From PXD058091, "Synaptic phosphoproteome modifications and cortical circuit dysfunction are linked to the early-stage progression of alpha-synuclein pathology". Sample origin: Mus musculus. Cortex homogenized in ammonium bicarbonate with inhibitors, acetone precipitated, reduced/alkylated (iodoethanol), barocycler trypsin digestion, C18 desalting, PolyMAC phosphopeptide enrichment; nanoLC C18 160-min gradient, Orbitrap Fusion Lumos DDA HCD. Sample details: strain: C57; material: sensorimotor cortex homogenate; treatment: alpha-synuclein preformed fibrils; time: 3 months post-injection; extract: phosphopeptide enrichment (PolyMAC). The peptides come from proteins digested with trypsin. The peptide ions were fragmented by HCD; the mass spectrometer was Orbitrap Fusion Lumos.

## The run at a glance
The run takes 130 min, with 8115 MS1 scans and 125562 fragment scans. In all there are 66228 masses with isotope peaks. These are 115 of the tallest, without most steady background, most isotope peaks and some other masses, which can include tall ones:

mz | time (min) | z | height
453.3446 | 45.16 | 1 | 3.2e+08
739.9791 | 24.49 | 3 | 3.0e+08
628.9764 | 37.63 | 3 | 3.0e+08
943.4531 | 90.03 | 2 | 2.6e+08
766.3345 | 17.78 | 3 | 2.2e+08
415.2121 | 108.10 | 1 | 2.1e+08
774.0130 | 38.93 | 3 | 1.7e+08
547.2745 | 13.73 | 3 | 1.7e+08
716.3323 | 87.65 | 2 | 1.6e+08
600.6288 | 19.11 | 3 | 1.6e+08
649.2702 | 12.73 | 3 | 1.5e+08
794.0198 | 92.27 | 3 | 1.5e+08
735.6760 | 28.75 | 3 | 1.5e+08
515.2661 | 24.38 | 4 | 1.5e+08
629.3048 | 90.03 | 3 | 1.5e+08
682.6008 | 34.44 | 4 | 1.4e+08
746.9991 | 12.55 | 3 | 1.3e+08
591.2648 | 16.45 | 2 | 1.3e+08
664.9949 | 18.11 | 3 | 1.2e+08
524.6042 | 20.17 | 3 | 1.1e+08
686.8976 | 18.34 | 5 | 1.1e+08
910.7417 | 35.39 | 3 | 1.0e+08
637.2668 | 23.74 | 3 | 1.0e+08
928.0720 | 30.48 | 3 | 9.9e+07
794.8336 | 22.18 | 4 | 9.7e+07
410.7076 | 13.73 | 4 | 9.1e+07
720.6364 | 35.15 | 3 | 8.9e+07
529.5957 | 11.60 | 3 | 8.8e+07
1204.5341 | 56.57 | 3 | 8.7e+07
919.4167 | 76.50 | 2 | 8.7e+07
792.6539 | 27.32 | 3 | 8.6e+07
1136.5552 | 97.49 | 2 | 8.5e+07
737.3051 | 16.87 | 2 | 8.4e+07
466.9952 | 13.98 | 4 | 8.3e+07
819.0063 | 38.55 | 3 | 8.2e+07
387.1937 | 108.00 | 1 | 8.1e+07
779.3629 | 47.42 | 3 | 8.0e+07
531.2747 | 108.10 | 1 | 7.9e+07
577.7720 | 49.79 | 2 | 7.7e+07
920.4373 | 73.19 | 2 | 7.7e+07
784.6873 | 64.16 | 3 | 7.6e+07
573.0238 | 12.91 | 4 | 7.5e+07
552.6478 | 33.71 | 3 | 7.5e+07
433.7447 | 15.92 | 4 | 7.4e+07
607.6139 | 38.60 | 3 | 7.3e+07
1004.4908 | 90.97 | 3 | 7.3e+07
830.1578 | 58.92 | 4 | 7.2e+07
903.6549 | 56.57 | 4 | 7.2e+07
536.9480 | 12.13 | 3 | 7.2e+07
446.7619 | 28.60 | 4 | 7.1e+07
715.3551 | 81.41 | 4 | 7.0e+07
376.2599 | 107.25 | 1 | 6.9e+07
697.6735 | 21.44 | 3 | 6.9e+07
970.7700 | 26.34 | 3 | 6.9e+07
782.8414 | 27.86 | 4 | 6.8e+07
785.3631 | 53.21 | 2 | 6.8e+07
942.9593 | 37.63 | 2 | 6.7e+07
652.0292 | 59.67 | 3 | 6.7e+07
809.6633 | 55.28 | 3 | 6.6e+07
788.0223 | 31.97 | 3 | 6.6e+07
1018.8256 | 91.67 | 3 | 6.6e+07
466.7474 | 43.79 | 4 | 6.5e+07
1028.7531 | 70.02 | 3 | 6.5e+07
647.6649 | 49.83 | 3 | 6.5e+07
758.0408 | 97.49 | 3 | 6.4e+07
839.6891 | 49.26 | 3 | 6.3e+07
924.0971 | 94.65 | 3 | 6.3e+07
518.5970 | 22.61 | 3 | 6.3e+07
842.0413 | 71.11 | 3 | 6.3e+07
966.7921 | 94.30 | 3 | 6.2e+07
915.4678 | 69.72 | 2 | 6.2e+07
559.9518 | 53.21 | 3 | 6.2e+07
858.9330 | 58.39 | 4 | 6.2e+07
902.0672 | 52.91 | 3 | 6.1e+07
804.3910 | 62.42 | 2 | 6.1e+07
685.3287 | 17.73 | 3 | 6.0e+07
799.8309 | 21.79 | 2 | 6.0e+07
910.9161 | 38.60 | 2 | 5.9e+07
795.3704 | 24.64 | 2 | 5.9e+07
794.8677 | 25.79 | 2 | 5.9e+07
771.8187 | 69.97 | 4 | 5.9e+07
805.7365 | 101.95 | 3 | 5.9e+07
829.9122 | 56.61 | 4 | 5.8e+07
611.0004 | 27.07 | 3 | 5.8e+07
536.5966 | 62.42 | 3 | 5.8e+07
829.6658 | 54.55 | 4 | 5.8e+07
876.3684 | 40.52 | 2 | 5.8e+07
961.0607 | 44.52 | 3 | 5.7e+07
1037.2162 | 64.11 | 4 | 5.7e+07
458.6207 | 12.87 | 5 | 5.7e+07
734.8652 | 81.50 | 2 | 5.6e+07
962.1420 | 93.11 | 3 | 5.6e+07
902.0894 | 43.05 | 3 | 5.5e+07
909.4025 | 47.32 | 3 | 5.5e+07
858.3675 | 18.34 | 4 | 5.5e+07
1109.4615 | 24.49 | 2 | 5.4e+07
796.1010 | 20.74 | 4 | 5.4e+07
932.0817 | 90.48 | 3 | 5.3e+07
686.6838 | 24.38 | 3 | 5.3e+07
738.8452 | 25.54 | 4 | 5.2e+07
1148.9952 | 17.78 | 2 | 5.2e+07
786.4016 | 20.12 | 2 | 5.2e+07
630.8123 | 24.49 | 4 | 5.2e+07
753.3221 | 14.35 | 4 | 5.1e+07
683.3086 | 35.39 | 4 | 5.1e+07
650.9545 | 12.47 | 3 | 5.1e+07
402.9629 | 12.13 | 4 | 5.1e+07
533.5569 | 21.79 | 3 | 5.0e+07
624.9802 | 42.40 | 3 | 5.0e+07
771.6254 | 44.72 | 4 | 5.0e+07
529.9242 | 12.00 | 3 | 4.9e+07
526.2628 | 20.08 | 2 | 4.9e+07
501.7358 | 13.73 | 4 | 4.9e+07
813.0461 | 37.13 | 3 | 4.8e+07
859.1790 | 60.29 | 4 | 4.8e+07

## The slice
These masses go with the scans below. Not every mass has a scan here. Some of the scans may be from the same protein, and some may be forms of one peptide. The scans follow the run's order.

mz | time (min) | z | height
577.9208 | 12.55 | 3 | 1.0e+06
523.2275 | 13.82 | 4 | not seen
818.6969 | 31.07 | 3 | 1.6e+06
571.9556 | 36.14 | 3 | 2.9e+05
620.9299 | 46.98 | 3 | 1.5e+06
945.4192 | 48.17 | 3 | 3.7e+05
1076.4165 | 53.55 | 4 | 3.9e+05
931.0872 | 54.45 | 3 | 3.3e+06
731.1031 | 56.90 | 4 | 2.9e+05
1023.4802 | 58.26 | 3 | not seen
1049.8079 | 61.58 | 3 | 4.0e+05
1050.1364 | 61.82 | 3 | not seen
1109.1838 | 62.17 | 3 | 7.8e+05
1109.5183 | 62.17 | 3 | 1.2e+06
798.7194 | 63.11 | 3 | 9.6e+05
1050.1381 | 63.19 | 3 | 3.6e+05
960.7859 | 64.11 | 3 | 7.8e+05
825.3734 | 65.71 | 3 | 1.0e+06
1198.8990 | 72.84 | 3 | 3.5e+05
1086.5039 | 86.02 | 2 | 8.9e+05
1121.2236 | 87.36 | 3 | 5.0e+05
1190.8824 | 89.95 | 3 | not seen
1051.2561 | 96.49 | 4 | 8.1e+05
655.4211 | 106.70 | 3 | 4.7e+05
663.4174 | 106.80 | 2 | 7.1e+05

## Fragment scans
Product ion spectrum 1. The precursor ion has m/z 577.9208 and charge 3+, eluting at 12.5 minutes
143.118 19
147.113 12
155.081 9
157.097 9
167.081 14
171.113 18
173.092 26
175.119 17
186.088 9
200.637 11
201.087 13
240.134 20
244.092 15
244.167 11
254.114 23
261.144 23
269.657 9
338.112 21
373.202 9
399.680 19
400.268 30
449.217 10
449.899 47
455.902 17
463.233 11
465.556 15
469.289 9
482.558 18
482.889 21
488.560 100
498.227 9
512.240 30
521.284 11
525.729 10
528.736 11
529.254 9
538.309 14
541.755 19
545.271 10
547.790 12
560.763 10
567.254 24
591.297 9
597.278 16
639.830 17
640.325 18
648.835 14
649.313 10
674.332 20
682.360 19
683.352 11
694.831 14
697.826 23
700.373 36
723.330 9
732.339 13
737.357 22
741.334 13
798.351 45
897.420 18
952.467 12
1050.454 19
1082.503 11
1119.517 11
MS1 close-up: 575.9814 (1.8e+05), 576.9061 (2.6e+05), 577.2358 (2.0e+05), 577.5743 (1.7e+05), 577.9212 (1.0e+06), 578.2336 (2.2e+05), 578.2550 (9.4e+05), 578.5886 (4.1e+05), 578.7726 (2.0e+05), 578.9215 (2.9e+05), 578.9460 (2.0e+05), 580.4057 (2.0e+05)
Sequences that fit:
- VAS[+79.9663]PSQGQVGSSS[+79.9663]PKR: good, 95%
Protein: Plakophilin-4 (Pkp4, Q68FH0)
Labelled peaks: y1 +R (175.119), y3 +PK (400.268), y3++ (200.637), y6 +SSS[+79.9663] (741.334), y7 +G (798.351), y7++ (399.680), y8 +V (897.420), y8++ (449.217), y10 +GQ (1082.503), y10++ (541.755), y13++ +PSQ (697.826), y13+++ (465.556), b2 +VA (171.113), b3 +S[+79.9663] (338.112), y4-H3PO4 (469.289), y7-H3PO4 (700.373), y13-H3PO4++ (648.835), y14-H3PO4++ (732.339), b3-H3PO4 (240.134), b8-H3PO4 (737.357), a2 (143.118)

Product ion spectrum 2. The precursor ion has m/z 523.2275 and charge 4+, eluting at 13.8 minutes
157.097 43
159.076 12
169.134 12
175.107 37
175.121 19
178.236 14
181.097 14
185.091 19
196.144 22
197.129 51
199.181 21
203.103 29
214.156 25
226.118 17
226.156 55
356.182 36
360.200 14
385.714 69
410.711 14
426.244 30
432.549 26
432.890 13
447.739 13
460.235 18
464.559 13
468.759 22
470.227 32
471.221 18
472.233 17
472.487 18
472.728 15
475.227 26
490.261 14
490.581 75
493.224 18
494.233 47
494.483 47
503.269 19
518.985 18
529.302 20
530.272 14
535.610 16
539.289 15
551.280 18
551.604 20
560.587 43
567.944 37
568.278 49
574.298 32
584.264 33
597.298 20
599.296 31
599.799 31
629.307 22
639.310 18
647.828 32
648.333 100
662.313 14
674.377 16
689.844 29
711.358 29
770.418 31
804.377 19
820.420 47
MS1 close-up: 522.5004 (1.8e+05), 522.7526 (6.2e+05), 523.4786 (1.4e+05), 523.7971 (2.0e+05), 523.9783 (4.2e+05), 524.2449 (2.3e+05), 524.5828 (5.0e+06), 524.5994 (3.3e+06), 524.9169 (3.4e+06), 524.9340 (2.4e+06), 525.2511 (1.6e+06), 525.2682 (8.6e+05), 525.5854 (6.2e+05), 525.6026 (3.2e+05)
Sequences that fit:
- QIASDS[+79.9663]PHAS[+79.9663]PKHVDANR: tentative, 60%
- QIAS[+79.9663]DSPHAS[+79.9663]PKHVDANR: speculative, 25%
Protein: Protein TANC2 (Tanc2, A2A690)
Labelled peaks for the first candidate: y1 +R (175.121), y3 +AN (360.200), y4 +D (475.227), y5 +V (574.298), y6 +H (711.358), y6++ (356.182), y8++ +PK (468.759), y12+++ (470.227), y8-NH3++ (460.235), y9-H3PO4++ (503.269), b6-H3PO4 (584.264), a2 (214.156)

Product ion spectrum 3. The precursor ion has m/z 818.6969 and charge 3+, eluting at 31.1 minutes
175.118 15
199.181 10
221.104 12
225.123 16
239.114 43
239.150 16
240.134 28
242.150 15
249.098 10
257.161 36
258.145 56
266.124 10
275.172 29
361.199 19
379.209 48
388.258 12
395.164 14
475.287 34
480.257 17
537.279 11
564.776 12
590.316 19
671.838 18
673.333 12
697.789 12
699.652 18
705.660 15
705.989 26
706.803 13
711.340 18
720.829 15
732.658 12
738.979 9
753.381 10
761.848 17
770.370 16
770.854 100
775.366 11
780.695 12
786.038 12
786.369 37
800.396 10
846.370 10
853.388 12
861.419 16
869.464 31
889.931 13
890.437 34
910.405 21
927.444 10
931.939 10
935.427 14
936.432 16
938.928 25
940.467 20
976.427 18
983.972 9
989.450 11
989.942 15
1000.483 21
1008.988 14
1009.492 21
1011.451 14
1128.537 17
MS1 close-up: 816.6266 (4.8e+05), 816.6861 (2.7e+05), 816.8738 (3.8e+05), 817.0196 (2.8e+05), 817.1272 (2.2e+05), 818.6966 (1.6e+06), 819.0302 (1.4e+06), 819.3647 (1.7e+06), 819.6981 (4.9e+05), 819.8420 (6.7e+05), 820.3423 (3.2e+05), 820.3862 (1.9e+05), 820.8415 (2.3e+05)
Sequences that fit:
- LQHTGPADDGATRS[+79.9663]PS[+79.9663]IDSIQK: fair, 65%
- LQHTGPADDGAT[+79.9663]RS[+79.9663]PSIDSIQK: speculative, 15%
- LQHTGPADDGAT[+79.9663]RSPS[+79.9663]IDSIQK: speculative, 10%
Protein: Plakophilin-4 (Pkp4, Q68FH0)
Labelled peaks for the first candidate: y2 +QK (275.172), y3 +I (388.258), y4 +S (475.287), y5 +D (590.316), b2 +LQ (242.150), b3 +H (379.209), b4 +T (480.257), b5 +G (537.279), b9 (935.427), y2-H2O (257.161), y2-NH3 (258.145), y13-H3PO4++ (711.340), y18-H3PO4++ (938.928), y19-H3PO4++ (989.450), b2-NH3 (225.123), b3-H2O (361.199), p-H3PO4+++ (786.038), b9 isotope (936.432)

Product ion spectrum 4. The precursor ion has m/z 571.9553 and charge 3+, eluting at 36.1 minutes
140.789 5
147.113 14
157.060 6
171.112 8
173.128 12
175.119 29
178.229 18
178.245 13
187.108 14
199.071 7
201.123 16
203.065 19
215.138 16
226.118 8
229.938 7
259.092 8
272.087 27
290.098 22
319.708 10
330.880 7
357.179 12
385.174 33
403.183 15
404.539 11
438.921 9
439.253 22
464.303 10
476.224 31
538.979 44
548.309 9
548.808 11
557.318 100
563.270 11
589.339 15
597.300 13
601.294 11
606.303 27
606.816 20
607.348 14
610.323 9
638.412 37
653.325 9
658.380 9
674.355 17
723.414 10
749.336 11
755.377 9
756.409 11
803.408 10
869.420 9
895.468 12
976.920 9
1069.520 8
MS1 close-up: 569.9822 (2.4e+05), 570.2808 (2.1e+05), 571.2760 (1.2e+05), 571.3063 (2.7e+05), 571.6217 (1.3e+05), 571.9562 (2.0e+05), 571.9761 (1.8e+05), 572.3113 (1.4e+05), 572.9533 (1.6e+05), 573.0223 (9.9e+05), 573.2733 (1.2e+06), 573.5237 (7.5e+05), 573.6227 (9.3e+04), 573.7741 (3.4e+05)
Sequences that fit:
- SDSLVPGTHT[+79.9663]PPIRR isolated at M+1: tentative, 45%
- SDSLVPGT[+79.9663]HTPPIRR isolated at M+1: tentative, 40%
- something unlisted: speculative, 15%
Protein: Phosphatase and actin regulator 1 (Phactr1, Q2M3X8)
Labelled peaks for the first candidate: y1 +R (175.119), y5 (638.412), y5++ (319.708), y10++ (606.303), b2 +SD (203.065), b3 +S (290.098), b4 +L (403.183), y10-H3PO4++ (557.318), y10-H2O++ (597.300), b3-H2O (272.087), b4-H2O (385.174)

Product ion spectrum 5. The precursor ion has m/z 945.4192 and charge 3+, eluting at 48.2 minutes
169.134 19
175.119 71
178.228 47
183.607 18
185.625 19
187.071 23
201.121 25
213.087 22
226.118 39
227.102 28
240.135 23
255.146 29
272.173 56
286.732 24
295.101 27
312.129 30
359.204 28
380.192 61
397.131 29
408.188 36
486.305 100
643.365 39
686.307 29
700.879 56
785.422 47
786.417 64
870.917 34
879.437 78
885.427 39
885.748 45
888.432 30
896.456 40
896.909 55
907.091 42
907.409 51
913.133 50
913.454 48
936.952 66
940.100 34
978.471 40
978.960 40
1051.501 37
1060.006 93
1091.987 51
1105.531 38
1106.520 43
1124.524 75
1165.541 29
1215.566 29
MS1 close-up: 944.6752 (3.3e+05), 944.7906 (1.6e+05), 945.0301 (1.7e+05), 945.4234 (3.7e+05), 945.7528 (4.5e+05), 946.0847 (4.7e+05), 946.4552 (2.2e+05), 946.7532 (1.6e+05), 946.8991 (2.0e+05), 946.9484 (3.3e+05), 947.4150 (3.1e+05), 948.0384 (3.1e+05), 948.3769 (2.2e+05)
Sequences that fit:
- QNS[+79.9663]LEYM[+15.9949]DQNDDRLKSEADTLPR: good, 85%
- something unlisted: speculative, 15%
Protein: Hepatic and glial cell adhesion molecule (Hepacam, Q640R3)
Labelled peaks: y1 +R (175.119), y2 +P (272.173), y4 +TL (486.305), y8 (888.432), y11++ +RLK (643.365), y12++ +D (700.879), y15++ +QND (879.437), y16++ +D (936.952), y18++ +YM[+15.9949] (1091.987), y2-NH3 (255.146), y15-NH3++ (870.917), y18-CH4SO++ (1060.006), b3-H3PO4 (312.129)

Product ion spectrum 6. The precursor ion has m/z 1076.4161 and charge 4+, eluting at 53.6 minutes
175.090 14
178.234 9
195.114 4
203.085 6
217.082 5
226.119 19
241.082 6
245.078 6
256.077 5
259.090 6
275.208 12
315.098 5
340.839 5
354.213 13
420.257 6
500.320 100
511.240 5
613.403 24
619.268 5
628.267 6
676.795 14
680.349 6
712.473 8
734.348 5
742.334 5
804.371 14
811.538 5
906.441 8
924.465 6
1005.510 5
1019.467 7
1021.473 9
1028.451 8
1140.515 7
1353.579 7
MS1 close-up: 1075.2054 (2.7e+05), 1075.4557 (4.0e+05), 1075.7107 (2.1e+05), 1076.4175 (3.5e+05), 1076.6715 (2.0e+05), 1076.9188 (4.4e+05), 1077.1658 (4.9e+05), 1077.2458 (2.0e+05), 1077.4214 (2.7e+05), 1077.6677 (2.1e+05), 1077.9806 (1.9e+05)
Sequences that fit:
- MAPPPKEVEEDS[+79.9663]EDEEMS[+79.9663]EDEDDS[+79.9663]SGEEEVVIPQKK: speculative, 15%
- MAPPPKEVEEDS[+79.9663]EDEEMS[+79.9663]EDEDDSS[+79.9663]GEEEVVIPQKK: speculative, 15%
- MAPPPKEVEEDS[+79.9663]EDEEMSEDEDDS[+79.9663]S[+79.9663]GEEEVVIPQKK: speculative, 15%
- MAPPPKEVEEDSEDEEMS[+79.9663]EDEDDS[+79.9663]S[+79.9663]GEEEVVIPQKK: speculative, 10%
- something unlisted: tentative, 45%
Protein: Nucleolin (Ncl, P09405), if the peptide is right
Labelled peaks for the first candidate: y2 +KK (275.208), y4 +PQ (500.320), y5 +I (613.403), y6 +V (712.473), y7 +V (811.538), b2 +MA (203.085), y14-NH3++ (804.371), b7-NH3 (734.348), a2 (175.090), int. PP (195.114), int. ED-CO (217.082), int. PQ (226.119), int. EE-H2O (241.082), int. ED (245.078), int. EE (259.090), int. PQK (354.213)

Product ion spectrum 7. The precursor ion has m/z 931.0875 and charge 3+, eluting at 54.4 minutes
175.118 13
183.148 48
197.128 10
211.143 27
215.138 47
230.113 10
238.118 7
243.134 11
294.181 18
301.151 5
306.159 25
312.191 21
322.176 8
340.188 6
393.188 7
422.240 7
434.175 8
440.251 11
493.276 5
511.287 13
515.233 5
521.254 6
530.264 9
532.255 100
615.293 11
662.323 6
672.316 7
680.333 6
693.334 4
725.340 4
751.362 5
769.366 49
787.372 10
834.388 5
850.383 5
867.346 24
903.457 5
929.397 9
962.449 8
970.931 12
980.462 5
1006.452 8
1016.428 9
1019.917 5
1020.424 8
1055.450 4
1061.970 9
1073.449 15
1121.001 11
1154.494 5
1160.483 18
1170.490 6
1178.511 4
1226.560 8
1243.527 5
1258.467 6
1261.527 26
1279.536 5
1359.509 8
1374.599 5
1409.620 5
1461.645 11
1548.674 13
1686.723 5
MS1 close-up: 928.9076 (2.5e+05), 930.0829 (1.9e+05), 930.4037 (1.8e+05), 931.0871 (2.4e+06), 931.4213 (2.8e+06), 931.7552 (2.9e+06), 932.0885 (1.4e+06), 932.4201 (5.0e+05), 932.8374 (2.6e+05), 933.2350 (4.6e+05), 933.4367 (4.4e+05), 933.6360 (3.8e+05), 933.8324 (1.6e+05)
Sequences that fit:
- ELPLTQAPSAHSSITSGSC[+57.0215]PGT[+79.9663]PEMR: firm, 99%
Protein: Protein TANC2 (Tanc2, A2A690)
Labelled peaks: y1 +R (175.118), y2 +M (306.159), y4 +PE (532.255), y7 +PGT[+79.9663] (867.346), y7++ (434.175), y11 (1258.467), y12 +T (1359.509), y19++ (1019.917), y20++ +A (1055.450), y24+++ (850.383), b2 +EL (243.134), b3 +P (340.188), b24++ (1243.527), y4-NH3 (515.233), y5-H3PO4 (615.293), y6-H3PO4 (672.316), y7-H3PO4 (769.366), y8-H3PO4 (929.397), y9-H3PO4 (1016.428), y10-H3PO4 (1073.449), y11-H3PO4 (1160.483), y12-H3PO4 (1261.527), y13-H3PO4 (1374.599), y14-H3PO4 (1461.645), y15-H3PO4 (1548.674), y19-H3PO4++ (970.931), y20-H3PO4++ (1006.452), y22-H3PO4++ (1121.001), b3-H2O (322.176), a2 (215.138), a3 (312.191), int. LP-CO (183.148), int. LP (211.143), int. TQ (230.113), int. TQA (301.151), int. PSAH (393.188), int. PLTQ (440.251), int. PLTQA (511.287), y19++ isotope (1020.424)

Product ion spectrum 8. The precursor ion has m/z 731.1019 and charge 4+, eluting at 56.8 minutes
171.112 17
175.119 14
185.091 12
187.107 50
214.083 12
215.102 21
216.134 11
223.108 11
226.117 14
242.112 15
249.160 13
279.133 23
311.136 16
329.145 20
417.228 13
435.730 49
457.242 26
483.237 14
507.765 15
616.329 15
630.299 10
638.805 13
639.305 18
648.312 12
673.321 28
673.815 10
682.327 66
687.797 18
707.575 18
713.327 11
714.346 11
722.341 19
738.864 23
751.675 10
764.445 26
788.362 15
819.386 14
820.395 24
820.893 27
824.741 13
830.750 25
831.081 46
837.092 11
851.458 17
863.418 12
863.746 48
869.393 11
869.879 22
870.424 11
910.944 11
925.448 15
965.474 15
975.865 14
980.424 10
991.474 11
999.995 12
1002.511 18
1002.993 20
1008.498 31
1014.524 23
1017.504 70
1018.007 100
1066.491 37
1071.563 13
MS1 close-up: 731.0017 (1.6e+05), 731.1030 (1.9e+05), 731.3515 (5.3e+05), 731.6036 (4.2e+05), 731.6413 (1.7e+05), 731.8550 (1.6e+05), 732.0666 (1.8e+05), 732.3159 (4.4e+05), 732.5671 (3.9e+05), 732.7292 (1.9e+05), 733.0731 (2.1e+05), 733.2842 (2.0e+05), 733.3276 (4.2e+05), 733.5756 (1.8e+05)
Sequences that fit:
- GLYPGSSKPSPIYISSYSS[+79.9663]PAREQNR: tentative, 45%
- GLYPGSSKPSPIYISS[+79.9663]YSSPAREQNR: speculative, 30%
- GLYPGSSKPSPIYISSYS[+79.9663]SPAREQNR: speculative, 15%
Protein: Plakophilin-4 (Pkp4, Q68FH0)
Labelled peaks for the first candidate: y1 +R (175.119), y3 +QN (417.228), y7++ (435.730), y11++ (687.797), y14++ +YIS (869.393), y18++ (1066.491), y23+++ (863.418), b2 +GL (171.112), b11 (1071.563), y11-H3PO4++ (638.805), y12-H3PO4++ (682.327), y13-H3PO4++ (738.864), y14-H3PO4++ (820.395), y16-H3PO4++ (925.448), y18-H3PO4++ (1017.504), b9-NH3 (870.424), int. PGS (242.112), int. PGSS (329.145), int. PGSSK (457.242), y11-H3PO4++ isotope (639.305), y14-H3PO4++ isotope (820.893), y18-H3PO4++ isotope (1018.007)

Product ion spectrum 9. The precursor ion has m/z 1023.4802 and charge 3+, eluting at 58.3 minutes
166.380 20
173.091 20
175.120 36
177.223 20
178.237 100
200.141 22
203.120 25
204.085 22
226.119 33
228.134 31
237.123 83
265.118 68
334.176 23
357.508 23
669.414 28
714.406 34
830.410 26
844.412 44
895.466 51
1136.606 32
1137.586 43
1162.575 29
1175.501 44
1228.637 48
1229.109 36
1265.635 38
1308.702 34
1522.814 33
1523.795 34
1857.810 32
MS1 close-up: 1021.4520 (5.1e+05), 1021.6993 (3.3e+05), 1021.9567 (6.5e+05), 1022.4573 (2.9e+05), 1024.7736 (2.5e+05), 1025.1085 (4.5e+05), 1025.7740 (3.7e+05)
Sequences that fit:
- TYYS[+79.9663]PVYRSPNHGTVELQGSQTALYR isolated at M+1: tentative, 50%
- TYYSPVYRS[+79.9663]PNHGTVELQGSQTALYR isolated at M+1: speculative, 20%
- TYY[+79.9663]SPVYRSPNHGTVELQGSQTALYR isolated at M+1: speculative, 5%
- something unlisted: speculative, 25%
Protein: Plakophilin-4 (Pkp4, Q68FH0), if the peptide is right
Labelled peaks for the first candidate: y1 +R (175.120), y8 (895.466), y10 +LQ (1136.606), y11 +E (1265.635), y14 +GTV (1522.814), y15++ +H (830.410), b2 +TY (265.118), y22-NH3++ (1228.637), a2 (237.123)

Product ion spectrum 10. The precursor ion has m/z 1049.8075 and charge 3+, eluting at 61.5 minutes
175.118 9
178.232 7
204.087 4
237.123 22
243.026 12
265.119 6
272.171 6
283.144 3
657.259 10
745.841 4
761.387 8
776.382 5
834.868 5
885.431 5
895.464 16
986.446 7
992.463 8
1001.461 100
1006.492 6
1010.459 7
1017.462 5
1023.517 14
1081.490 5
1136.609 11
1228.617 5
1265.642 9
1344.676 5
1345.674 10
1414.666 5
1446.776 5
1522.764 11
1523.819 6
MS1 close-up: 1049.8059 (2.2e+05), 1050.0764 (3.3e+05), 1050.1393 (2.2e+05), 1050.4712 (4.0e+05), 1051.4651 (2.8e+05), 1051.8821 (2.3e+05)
Sequences that fit:
- TYYS[+79.9663]PVYRS[+79.9663]PNHGTVELQGSQTALYR: tentative, 55%
- TYY[+79.9663]S[+79.9663]PVYRSPNHGTVELQGSQTALYR: speculative, 5%
- TYYS[+79.9663]PVY[+79.9663]RSPNHGTVELQGSQTALYR: speculative, 5%
- something unlisted: speculative, 35%
Protein: Plakophilin-4 (Pkp4, Q68FH0), if the peptide is right
Labelled peaks for the first candidate: y1 +R (175.118), y8 (895.464), y9 +Q (1023.517), y10 +L (1136.609), y11 +E (1265.642), y14 +GTV (1522.764), b2 +TY (265.119), y9-NH3 (1006.492), y18-H2O++ (1010.459), a2 (237.123)

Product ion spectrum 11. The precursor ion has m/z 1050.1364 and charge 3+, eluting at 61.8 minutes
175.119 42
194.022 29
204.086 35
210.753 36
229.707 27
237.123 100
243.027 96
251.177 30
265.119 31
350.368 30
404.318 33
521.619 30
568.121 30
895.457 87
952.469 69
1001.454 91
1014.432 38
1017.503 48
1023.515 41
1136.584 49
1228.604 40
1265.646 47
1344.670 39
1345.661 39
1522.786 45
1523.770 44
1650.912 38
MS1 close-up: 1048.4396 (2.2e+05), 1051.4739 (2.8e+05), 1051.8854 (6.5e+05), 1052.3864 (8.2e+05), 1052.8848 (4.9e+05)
Sequences that fit:
- TYYS[+79.9663]PVYRS[+79.9663]PNHGTVELQGSQTALYR isolated at M+1: tentative, 55%
- TYY[+79.9663]S[+79.9663]PVYRSPNHGTVELQGSQTALYR isolated at M+1: speculative, 10%
- TYYS[+79.9663]PVY[+79.9663]RSPNHGTVELQGSQTALYR isolated at M+1: speculative, 10%
- TYY[+79.9663]SPVYRS[+79.9663]PNHGTVELQGSQTALYR isolated at M+1: speculative, 5%
- something unlisted: speculative, 20%
Protein: Plakophilin-4 (Pkp4, Q68FH0), if the peptide is right
Labelled peaks for the first candidate: y1 +R (175.119), y8 (895.457), y9 +Q (1023.515), y10 +L (1136.584), y11 +E (1265.646), y14 +GTV (1522.786), y21++ (1228.604), b2 +TY (265.119), a2 (237.123)

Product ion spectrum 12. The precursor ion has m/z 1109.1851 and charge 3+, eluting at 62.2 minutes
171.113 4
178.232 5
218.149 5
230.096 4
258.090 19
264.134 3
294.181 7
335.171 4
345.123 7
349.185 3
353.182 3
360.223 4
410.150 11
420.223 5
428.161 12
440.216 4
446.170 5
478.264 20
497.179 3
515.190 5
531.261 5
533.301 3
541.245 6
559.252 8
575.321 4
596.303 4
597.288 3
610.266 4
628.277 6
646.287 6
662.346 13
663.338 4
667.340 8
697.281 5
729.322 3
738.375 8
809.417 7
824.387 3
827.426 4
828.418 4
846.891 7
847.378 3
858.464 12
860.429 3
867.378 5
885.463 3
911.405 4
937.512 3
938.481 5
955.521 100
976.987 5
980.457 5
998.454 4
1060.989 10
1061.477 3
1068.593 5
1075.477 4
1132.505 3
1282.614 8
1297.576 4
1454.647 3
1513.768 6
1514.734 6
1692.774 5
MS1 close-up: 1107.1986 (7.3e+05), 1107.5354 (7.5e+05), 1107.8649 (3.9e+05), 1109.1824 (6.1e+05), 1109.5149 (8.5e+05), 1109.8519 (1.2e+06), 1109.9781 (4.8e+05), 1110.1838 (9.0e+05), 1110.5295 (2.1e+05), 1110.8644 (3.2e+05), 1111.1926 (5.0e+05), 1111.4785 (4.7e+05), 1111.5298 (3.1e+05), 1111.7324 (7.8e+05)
Sequences that fit:
- ISPC[+57.0215]STLTSSTAS[+79.9663]PPASSPC[+57.0215]STLPPVSTNAAAK: tentative, 50%
- ISPC[+57.0215]STLTS[+79.9663]STASPPASSPC[+57.0215]STLPPVSTNAAAK: speculative, 10%
- ISPC[+57.0215]STLTSS[+79.9663]TASPPASSPC[+57.0215]STLPPVSTNAAAK: speculative, 10%
- ISPC[+57.0215]STLTSST[+79.9663]ASPPASSPC[+57.0215]STLPPVSTNAAAK: speculative, 5%
- something unlisted: speculative, 25%
Protein: Protein TANC2 (Tanc2, A2A690), if the peptide is right
Labelled peaks for the first candidate: y2 +AK (218.149), y4 +AA (360.223), y6 +TN (575.321), y7 +S (662.346), y9 +PV (858.464), y10 +P (955.521), y10++ (478.264), y11 +L (1068.593), y15 (1513.768), y20++ (976.987), b6 (646.287), y10-H2O (937.512), b6-H2O (628.277), int. PC[+57.0215]-CO (230.096), int. PC[+57.0215] (258.090), int. PPV (294.181), int. SPC[+57.0215] (345.123), int. PPAS (353.182), int. PPASS (440.216), int. PC[+57.0215]ST (446.170), int. PC[+57.0215]STL (559.252), int. PPVSTN (596.303)

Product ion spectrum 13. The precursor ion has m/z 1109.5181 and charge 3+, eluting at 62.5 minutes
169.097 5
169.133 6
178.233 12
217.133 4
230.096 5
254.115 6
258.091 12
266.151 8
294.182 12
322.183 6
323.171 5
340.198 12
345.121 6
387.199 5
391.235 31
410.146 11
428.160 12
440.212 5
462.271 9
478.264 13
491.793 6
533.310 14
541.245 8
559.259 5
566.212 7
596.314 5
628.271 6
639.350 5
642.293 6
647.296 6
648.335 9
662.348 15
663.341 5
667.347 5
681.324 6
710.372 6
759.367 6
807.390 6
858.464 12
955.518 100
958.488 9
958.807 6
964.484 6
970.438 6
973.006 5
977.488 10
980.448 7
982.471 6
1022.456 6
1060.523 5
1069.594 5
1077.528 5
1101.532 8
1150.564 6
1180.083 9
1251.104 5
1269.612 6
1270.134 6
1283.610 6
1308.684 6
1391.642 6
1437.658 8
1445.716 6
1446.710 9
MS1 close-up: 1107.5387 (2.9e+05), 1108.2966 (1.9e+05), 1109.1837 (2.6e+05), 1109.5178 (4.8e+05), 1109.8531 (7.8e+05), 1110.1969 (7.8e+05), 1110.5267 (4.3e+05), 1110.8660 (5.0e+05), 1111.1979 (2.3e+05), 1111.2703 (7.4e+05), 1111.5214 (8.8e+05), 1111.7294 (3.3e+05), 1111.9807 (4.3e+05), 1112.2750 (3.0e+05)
Sequences that fit:
- ISPC[+57.0215]STLTSSTASPPASS[+79.9663]PC[+57.0215]STLPPVSTNAAAK isolated at M+1: speculative, 15%
- ISPC[+57.0215]STLTSSTAS[+79.9663]PPASSPC[+57.0215]STLPPVSTNAAAK isolated at M+1: speculative, 10%
- ISPC[+57.0215]STLTSSTASPPASSPC[+57.0215]S[+79.9663]TLPPVSTNAAAK isolated at M+1: speculative, 10%
- something unlisted: fair, 65%
Protein: Protein TANC2 (Tanc2, A2A690), if the peptide is right
Labelled peaks for the first candidate: y7 (662.348), y9 +PV (858.464), y10 +P (955.518), y10++ (478.264), b7 (759.367), b6-H2O (628.271), int. PPA (266.151), int. PPV (294.182), int. SPC[+57.0215] (345.121)

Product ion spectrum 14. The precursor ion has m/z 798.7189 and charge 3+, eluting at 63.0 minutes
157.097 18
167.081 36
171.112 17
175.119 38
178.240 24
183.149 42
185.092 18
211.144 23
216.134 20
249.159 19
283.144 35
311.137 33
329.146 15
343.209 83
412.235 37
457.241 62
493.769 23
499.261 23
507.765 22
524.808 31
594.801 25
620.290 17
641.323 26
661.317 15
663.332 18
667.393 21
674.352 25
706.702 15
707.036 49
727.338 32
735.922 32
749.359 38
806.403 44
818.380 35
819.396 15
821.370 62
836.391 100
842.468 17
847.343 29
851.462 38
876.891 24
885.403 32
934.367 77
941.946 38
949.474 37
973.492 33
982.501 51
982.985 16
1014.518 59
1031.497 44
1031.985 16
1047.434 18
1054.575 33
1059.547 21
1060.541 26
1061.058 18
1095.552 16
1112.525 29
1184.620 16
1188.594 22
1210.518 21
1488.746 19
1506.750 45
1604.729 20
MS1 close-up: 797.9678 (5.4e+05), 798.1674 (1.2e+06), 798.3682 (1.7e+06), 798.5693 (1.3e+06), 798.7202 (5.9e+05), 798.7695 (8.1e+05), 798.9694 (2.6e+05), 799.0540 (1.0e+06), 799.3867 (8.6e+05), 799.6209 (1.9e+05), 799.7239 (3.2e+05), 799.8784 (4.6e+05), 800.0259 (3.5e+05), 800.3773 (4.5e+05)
Sequences that fit:
- GLYPGSSKPSPIYISSYSS[+79.9663]PAR: fair, 80%
- GLYPGSSKPSPIYISSYS[+79.9663]SPAR: speculative, 5%
Protein: Plakophilin-4 (Pkp4, Q68FH0)
Labelled peaks for the first candidate: y1 +R (175.119), y3 +PA (343.209), y7 (847.343), y8 +S (934.367), y9 +I (1047.434), y10 +Y (1210.518), y14 (1604.729), y20++ (1112.525), b2 +GL (171.112), b12 (1184.620), b13++ +Y (674.352), y4-H3PO4 (412.235), y5-H3PO4 (499.261), y7-H3PO4 (749.359), y8-H3PO4 (836.391), y9-H3PO4 (949.474), y14-H3PO4 (1506.750), int. PGSS (329.146), int. PGSSK (457.241)

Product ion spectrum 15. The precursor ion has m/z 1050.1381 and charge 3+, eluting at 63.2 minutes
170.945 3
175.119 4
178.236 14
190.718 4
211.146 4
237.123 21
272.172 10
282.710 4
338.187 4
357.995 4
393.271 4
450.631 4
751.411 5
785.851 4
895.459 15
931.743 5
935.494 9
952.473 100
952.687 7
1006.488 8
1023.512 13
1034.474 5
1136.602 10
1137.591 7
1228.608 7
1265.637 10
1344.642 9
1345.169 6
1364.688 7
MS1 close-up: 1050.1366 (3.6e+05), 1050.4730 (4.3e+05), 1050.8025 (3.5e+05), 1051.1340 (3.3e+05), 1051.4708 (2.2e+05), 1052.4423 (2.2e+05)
Sequences that fit:
- TYYS[+79.9663]PVYRS[+79.9663]PNHGTVELQGSQTALYR isolated at M+1: speculative, 25%
- T[+79.9663]YYSPVYRS[+79.9663]PNHGTVELQGSQTALYR isolated at M+1: speculative, 10%
- T[+79.9663]YYS[+79.9663]PVYRSPNHGTVELQGSQTALYR isolated at M+1: speculative, 10%
- TY[+79.9663]YSPVYRS[+79.9663]PNHGTVELQGSQTALYR isolated at M+1: speculative, 5%
- something unlisted: tentative, 50%
Protein: Plakophilin-4 (Pkp4, Q68FH0), if the peptide is right
Labelled peaks for the first candidate: y1 +R (175.119), y2 +Y (338.187), y6 (751.411), y8 +GS (895.459), y9 +Q (1023.512), y10 +L (1136.602), y11 +E (1265.637), y21++ (1228.608), y9-NH3 (1006.488), a2 (237.123)

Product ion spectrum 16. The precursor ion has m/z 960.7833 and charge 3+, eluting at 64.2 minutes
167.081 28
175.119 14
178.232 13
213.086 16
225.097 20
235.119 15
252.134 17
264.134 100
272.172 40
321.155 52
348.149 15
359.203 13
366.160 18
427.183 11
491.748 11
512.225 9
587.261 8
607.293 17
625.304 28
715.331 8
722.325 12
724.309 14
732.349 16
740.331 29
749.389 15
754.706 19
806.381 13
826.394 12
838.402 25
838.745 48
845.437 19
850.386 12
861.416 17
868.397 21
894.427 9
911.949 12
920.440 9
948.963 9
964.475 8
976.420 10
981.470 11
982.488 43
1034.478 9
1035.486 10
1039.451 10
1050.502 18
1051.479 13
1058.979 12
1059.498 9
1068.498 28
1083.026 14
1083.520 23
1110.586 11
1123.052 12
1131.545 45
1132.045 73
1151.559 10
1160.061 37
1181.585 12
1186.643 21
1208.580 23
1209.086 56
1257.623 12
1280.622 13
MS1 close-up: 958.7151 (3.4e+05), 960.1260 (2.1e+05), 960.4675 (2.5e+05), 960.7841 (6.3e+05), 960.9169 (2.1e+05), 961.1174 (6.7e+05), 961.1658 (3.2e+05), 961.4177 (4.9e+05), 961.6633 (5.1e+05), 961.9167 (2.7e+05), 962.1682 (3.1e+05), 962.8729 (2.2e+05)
Sequences that fit:
- ISS[+79.9663]PPGPPGDLEDEEGLKHLQQEAEK: tentative, 55%
- IS[+79.9663]SPPGPPGDLEDEEGLKHLQQEAEK: speculative, 35%
Protein: GRB10-interacting GYF protein 1 (Gigyf1, Q99MR1)
Labelled peaks for the first candidate: y6 (732.349), y7 +L (845.437), y8 +H (982.488), y8++ (491.748), y9 +K (1110.586), y18++ (1034.478), y19++ +P (1083.026), y20++ +P (1131.545), y21++ +G (1160.061), y22++ +P (1208.580), y23+++ +P (838.402), y5-NH3 (587.261), y6-NH3 (715.331), y8-H2O (964.475), y20-NH3++ (1123.052), y21-NH3++ (1151.559), int. PPG (252.134), y19++ isotope (1083.520), y20++ isotope (1132.045), y22++ isotope (1209.086)

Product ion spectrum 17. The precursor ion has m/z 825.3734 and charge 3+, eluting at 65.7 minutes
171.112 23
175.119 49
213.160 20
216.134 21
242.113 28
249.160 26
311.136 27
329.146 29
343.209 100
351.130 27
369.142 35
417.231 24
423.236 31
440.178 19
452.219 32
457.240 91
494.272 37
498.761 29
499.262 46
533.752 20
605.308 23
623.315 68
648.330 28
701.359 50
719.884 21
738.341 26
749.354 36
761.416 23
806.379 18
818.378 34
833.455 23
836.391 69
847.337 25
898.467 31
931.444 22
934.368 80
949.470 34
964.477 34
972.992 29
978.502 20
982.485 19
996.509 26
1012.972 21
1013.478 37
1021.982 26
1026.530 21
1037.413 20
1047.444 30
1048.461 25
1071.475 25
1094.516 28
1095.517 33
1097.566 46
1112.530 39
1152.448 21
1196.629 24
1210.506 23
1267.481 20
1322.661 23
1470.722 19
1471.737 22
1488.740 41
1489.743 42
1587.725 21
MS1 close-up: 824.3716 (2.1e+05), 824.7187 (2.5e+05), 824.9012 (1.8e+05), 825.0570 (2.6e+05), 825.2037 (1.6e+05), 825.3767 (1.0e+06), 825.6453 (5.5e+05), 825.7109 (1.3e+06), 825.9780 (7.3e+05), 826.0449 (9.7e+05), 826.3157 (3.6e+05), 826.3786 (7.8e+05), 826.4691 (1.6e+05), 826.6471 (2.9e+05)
Sequences that fit:
- GLYPGSSKPS[+79.9663]PIYISSYSS[+79.9663]PAR: tentative, 50%
- GLYPGSSKPS[+79.9663]PIYISSYS[+79.9663]SPAR: speculative, 15%
- GLYPGS[+79.9663]SKPSPIYISSYSS[+79.9663]PAR: speculative, 10%
- GLYPGSS[+79.9663]KPSPIYISSYSS[+79.9663]PAR: speculative, 5%
- something unlisted: speculative, 20%
Protein: Plakophilin-4 (Pkp4, Q68FH0)
Labelled peaks for the first candidate: y1 +R (175.119), y3 +PA (343.209), y7 (847.337), y8 +S (934.368), y9 +I (1047.444), y10 +Y (1210.506), b2 +GL (171.112), y5-H3PO4 (499.262), y7-H3PO4 (749.354), y8-H3PO4 (836.391), y9-H3PO4 (949.470), y10-H3PO4 (1112.530), y12-H3PO4 (1322.661), y19-H3PO4++ (1021.982), int. PGS (242.113), int. PGSS (329.146), int. PGSSK (457.240)
Probable second peptide in the scan: LVLEVAQHLGESTVR (2+), giving b2 (213.160), y6 (648.330), y7 (761.416), y8 (898.467), y9 (1026.530), y10 (1097.566)

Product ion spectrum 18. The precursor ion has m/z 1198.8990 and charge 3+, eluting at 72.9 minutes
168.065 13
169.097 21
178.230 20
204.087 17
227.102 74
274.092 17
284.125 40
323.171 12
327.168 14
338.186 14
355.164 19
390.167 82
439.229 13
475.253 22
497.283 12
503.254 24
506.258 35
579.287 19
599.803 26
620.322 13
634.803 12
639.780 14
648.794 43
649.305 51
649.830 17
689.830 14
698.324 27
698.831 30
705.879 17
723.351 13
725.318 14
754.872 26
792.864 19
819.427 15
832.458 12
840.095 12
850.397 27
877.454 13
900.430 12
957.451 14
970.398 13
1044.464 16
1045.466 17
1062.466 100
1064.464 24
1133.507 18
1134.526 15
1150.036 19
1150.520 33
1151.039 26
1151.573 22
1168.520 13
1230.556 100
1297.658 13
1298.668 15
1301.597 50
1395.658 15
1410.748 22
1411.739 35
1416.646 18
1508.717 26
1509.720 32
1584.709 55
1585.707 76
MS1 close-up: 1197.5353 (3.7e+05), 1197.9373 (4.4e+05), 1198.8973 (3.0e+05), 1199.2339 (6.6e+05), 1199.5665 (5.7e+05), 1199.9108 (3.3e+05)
Sequences that fit:
- SLHTAS[+79.9663]PSHGIQVLPEYLPADAPAPDQTDSSGQK: good, 95%
Protein: Membrane-associated guanylate kinase, WW and PDZ domain-containing protein 1 (Magi1, Q6RHR9)
Labelled peaks: y5 (506.258), y8 +QTD (850.397), y10 +PD (1062.466), y11 +A (1133.507), y12 +P (1230.556), y13 +A (1301.597), y14 +D (1416.646), y16 +PA (1584.709), y16++ (792.864), y22++ (1150.036), b3 +SLH (338.186), b4 +T (439.229), b11 (1168.520), b12++ +Q (648.794), b13 +V (1395.658), b13++ (698.324), b14 +L (1508.717), b14++ (754.872), y10-H2O (1044.464), b6-H3PO4 (579.287), b9-H3PO4 (900.430), b10-H3PO4 (957.451), b11-H2O (1150.520), b12-H3PO4++ (599.803), b12-H2O++ (639.780), b13-H3PO4 (1297.658), b14-H3PO4 (1410.748), b14-H3PO4++ (705.879), int. PA (169.097), int. PE (227.102), int. PAD (284.125), int. PADA (355.164), int. PEY (390.167), int. LPEY (503.254), b13++ isotope (698.831), y10-H2O isotope (1045.466), b13-H3PO4 isotope (1298.668), b14-H3PO4 isotope (1411.739), b14 isotope (1509.720), y16 isotope (1585.707)

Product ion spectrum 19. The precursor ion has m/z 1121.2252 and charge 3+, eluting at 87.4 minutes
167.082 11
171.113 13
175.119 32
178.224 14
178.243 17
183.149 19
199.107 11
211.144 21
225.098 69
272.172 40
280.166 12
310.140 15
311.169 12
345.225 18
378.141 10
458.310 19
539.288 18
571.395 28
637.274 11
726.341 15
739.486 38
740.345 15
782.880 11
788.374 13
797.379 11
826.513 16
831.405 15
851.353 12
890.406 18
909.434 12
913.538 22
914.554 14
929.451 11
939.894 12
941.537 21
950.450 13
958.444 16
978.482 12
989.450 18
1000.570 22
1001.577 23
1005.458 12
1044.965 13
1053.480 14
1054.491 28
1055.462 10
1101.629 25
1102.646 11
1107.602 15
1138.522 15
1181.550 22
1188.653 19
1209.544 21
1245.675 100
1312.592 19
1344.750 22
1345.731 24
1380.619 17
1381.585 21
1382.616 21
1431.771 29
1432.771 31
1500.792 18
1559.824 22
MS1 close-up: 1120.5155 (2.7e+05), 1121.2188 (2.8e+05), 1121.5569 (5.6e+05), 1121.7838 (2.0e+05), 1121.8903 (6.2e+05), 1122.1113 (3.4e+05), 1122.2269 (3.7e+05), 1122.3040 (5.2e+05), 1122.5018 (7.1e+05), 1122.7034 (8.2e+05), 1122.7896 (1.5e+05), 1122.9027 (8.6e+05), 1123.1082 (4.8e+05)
Sequences that fit:
- SHPSLSTTNQQMS[+79.9663]PIIQSVGSTSSSPALLGIR: firm, 98%
Protein: Plakophilin-4 (Pkp4, Q68FH0)
Labelled peaks: y1 +R (175.119), y3 +GI (345.225), y4 +L (458.310), y5 +L (571.395), y7 +PA (739.486), y8 +S (826.513), y9 +S (913.538), y10 +S (1000.570), y11 +T (1101.629), y12 +S (1188.653), y13 +G (1245.675), y14 +V (1344.750), y15 +S (1431.771), y16 +Q (1559.824), b2 +SH (225.098), b10 (1053.480), b11 +Q (1181.550), b12 +M (1312.592), int. LG (171.113), int. PI-CO (183.149), int. PI (211.144), int. S[+79.9663]PI (378.141), y10 isotope (1001.577), y15 isotope (1432.771)

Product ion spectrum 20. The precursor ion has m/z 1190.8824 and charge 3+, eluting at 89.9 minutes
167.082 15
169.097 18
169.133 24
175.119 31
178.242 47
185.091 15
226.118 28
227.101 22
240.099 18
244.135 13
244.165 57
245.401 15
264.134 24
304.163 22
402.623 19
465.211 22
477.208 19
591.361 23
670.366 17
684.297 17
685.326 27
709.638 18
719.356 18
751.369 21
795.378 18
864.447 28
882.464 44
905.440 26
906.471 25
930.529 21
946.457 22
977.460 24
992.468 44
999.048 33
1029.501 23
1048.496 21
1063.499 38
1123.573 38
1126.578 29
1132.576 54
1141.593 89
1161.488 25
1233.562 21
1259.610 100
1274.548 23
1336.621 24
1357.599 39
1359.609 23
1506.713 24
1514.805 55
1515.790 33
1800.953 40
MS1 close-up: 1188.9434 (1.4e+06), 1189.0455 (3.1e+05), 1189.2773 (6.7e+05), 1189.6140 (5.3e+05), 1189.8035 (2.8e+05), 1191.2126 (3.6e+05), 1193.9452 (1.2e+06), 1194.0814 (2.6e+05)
Sequences that fit: unknown

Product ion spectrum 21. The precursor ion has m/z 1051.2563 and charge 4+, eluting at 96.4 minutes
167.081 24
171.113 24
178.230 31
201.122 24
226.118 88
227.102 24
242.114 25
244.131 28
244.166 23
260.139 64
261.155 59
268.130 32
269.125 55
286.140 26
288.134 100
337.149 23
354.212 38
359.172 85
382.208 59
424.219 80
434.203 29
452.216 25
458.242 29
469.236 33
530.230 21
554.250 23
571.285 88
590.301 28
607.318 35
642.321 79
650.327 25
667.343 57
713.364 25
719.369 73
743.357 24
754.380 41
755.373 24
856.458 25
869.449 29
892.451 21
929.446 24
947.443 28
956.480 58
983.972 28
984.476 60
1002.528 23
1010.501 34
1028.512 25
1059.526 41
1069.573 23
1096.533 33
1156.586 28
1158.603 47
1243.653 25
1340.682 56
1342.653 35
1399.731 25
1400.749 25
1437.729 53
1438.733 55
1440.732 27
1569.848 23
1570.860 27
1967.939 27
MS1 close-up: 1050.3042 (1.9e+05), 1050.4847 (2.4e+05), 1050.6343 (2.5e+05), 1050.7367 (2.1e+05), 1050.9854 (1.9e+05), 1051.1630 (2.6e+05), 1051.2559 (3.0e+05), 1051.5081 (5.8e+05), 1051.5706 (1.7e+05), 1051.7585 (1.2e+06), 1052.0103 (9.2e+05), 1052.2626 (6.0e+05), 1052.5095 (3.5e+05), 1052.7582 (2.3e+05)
Sequences that fit:
- TWAVSSVDTVLSPTSPGNLPQPESFS[+79.9663]PPSSISNIAFYNK: tentative, 40%
- TWAVSSVDTVLSPTSPGNLPQPES[+79.9663]FSPPSSISNIAFYNK: speculative, 20%
- TWAVSSVDTVLS[+79.9663]PTSPGNLPQPESFSPPSSISNIAFYNK: speculative, 20%
- TWAVSSVDTVLSPTS[+79.9663]PGNLPQPESFSPPSSISNIAFYNK: speculative, 5%
- something unlisted: speculative, 15%
Protein: Protein TANC2 (Tanc2, A2A690)
Labelled peaks for the first candidate: y2 +NK (261.155), y3 +Y (424.219), y4 +F (571.285), y5 +A (642.321), y7 +NI (869.449), y8 +S (956.480), y9 +I (1069.573), y10 +S (1156.586), y11 +S (1243.653), y12 +P (1340.682), y13 +P (1437.729), y13++ (719.369), b2 +TW (288.134), b3 +A (359.172), b4 +V (458.242), b9 (947.443), y2-NH3 (244.131), y18-H3PO4++ (983.972), y20-H3PO4++ (1096.533), b7-H2O (713.364), b9-H2O (929.446), b10-H2O (1028.512), a2 (260.139), int. AV (171.113), int. TV (201.122), int. PQ (226.118), int. PE (227.102), int. SPG (242.114), int. SPT-H2O (268.130), int. PGN (269.125), int. SPT (286.140), int. PGNL (382.208), int. PQPE (452.216), int. PGNLPQ (607.318), y18-H3PO4++ isotope (984.476), y13 isotope (1438.733)

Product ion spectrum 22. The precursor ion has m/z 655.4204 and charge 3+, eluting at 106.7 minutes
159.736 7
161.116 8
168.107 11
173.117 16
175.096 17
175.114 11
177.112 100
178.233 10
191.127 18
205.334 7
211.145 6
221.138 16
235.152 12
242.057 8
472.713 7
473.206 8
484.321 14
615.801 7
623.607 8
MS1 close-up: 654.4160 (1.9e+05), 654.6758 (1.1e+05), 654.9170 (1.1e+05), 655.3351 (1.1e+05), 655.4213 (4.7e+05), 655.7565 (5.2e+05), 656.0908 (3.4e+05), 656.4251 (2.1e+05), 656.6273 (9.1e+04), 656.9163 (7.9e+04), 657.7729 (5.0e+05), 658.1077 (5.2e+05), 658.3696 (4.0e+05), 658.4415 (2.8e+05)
Sequences that fit:
- SNLSLLLLLLVLGMPLVR: tentative, 45%
- something unlisted: tentative, 55%
Protein: N(4)-(beta-N-acetylglucosaminyl)-L-asparaginase (Aga, Q64191), if the peptide is right
Labelled peaks: y4 (484.321)

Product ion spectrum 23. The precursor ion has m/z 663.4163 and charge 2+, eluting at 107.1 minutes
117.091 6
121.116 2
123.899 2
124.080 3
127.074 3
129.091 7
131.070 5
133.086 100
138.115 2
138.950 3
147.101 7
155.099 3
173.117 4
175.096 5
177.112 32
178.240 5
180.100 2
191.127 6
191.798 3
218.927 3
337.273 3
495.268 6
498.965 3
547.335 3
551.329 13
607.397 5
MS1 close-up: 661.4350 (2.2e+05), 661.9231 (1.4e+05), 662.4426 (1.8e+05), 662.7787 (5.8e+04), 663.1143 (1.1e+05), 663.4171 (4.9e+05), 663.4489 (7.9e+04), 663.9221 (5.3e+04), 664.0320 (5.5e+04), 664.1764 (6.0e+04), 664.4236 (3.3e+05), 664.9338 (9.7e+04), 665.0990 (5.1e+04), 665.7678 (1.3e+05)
Sequences that fit: not identified

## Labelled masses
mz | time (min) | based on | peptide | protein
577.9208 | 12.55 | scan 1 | VAS[+79.9663]PSQGQVGSSS[+79.9663]PKR | Pkp4
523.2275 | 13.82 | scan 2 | QIASDS[+79.9663]PHAS[+79.9663]PKHVDANR (site uncertain) | Tanc2
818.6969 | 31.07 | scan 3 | LQHTGPADDGATRS[+79.9663]PS[+79.9663]IDSIQK (site uncertain) | Pkp4
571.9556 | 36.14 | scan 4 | SDSLVPGTHT[+79.9663]PPIRR isolated at M+1 (site uncertain) | Phactr1
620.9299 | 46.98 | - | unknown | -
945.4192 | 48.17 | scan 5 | QNS[+79.9663]LEYM[+15.9949]DQNDDRLKSEADTLPR | Hepacam
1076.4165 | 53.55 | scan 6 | MAPPPKEVEEDS[+79.9663]EDEEMS[+79.9663]EDEDDS[+79.9663]SGEEEVVIPQKK (only a guess) | Ncl, if the peptide is right
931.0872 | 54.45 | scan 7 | ELPLTQAPSAHSSITSGSC[+57.0215]PGT[+79.9663]PEMR | Tanc2
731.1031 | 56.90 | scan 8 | GLYPGSSKPSPIYISSYSS[+79.9663]PAREQNR (site uncertain) | Pkp4
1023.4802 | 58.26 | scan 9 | TYYS[+79.9663]PVYRSPNHGTVELQGSQTALYR isolated at M+1 (only a guess) | Pkp4, if the peptide is right
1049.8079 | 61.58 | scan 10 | TYYS[+79.9663]PVYRS[+79.9663]PNHGTVELQGSQTALYR (uncertain) | Pkp4, if the peptide is right
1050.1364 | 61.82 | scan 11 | TYYS[+79.9663]PVYRS[+79.9663]PNHGTVELQGSQTALYR isolated at M+1 (uncertain) | Pkp4, if the peptide is right
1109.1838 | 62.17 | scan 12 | ISPC[+57.0215]STLTSSTAS[+79.9663]PPASSPC[+57.0215]STLPPVSTNAAAK (uncertain) | Tanc2, if the peptide is right
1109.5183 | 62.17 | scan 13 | ISPC[+57.0215]STLTSSTASPPASS[+79.9663]PC[+57.0215]STLPPVSTNAAAK isolated at M+1 (only a guess) | Tanc2, if the peptide is right
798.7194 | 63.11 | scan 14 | GLYPGSSKPSPIYISSYSS[+79.9663]PAR (site uncertain) | Pkp4
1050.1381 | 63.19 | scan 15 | TYYS[+79.9663]PVYRS[+79.9663]PNHGTVELQGSQTALYR isolated at M+1 (only a guess) | Pkp4, if the peptide is right
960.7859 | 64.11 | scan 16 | ISS[+79.9663]PPGPPGDLEDEEGLKHLQQEAEK (site uncertain) | Gigyf1
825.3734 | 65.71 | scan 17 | GLYPGSSKPS[+79.9663]PIYISSYSS[+79.9663]PAR (site uncertain) | Pkp4
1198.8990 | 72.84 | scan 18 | SLHTAS[+79.9663]PSHGIQVLPEYLPADAPAPDQTDSSGQK | Magi1
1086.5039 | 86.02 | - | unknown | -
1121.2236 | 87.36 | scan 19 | SHPSLSTTNQQMS[+79.9663]PIIQSVGSTSSSPALLGIR | Pkp4
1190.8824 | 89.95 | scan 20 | unknown | -
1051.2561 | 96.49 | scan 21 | TWAVSSVDTVLSPTSPGNLPQPESFS[+79.9663]PPSSISNIAFYNK (site uncertain) | Tanc2
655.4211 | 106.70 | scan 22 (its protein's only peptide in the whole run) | SNLSLLLLLLVLGMPLVR (only a guess) | Aga, if the peptide is right (rests on one peptide)
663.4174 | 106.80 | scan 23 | unknown | -

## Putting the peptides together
- Scans 1, 3, 8, 14, 17 and 19: 5 peptides of Plakophilin-4 (Pkp4, Q68FH0). These scans cover residues 324-339, 496-517, 1024-1055 and 1081-1106 of its 1190 residues. Scans 9, 10, 11 and 15 may belong here too.
- Scans 2, 7 and 21: 3 peptides of Protein TANC2 (Tanc2, A2A690). These scans cover residues 395-438 and 1871-1909 of its 1994 residues. Scans 12 and 13 may belong here too.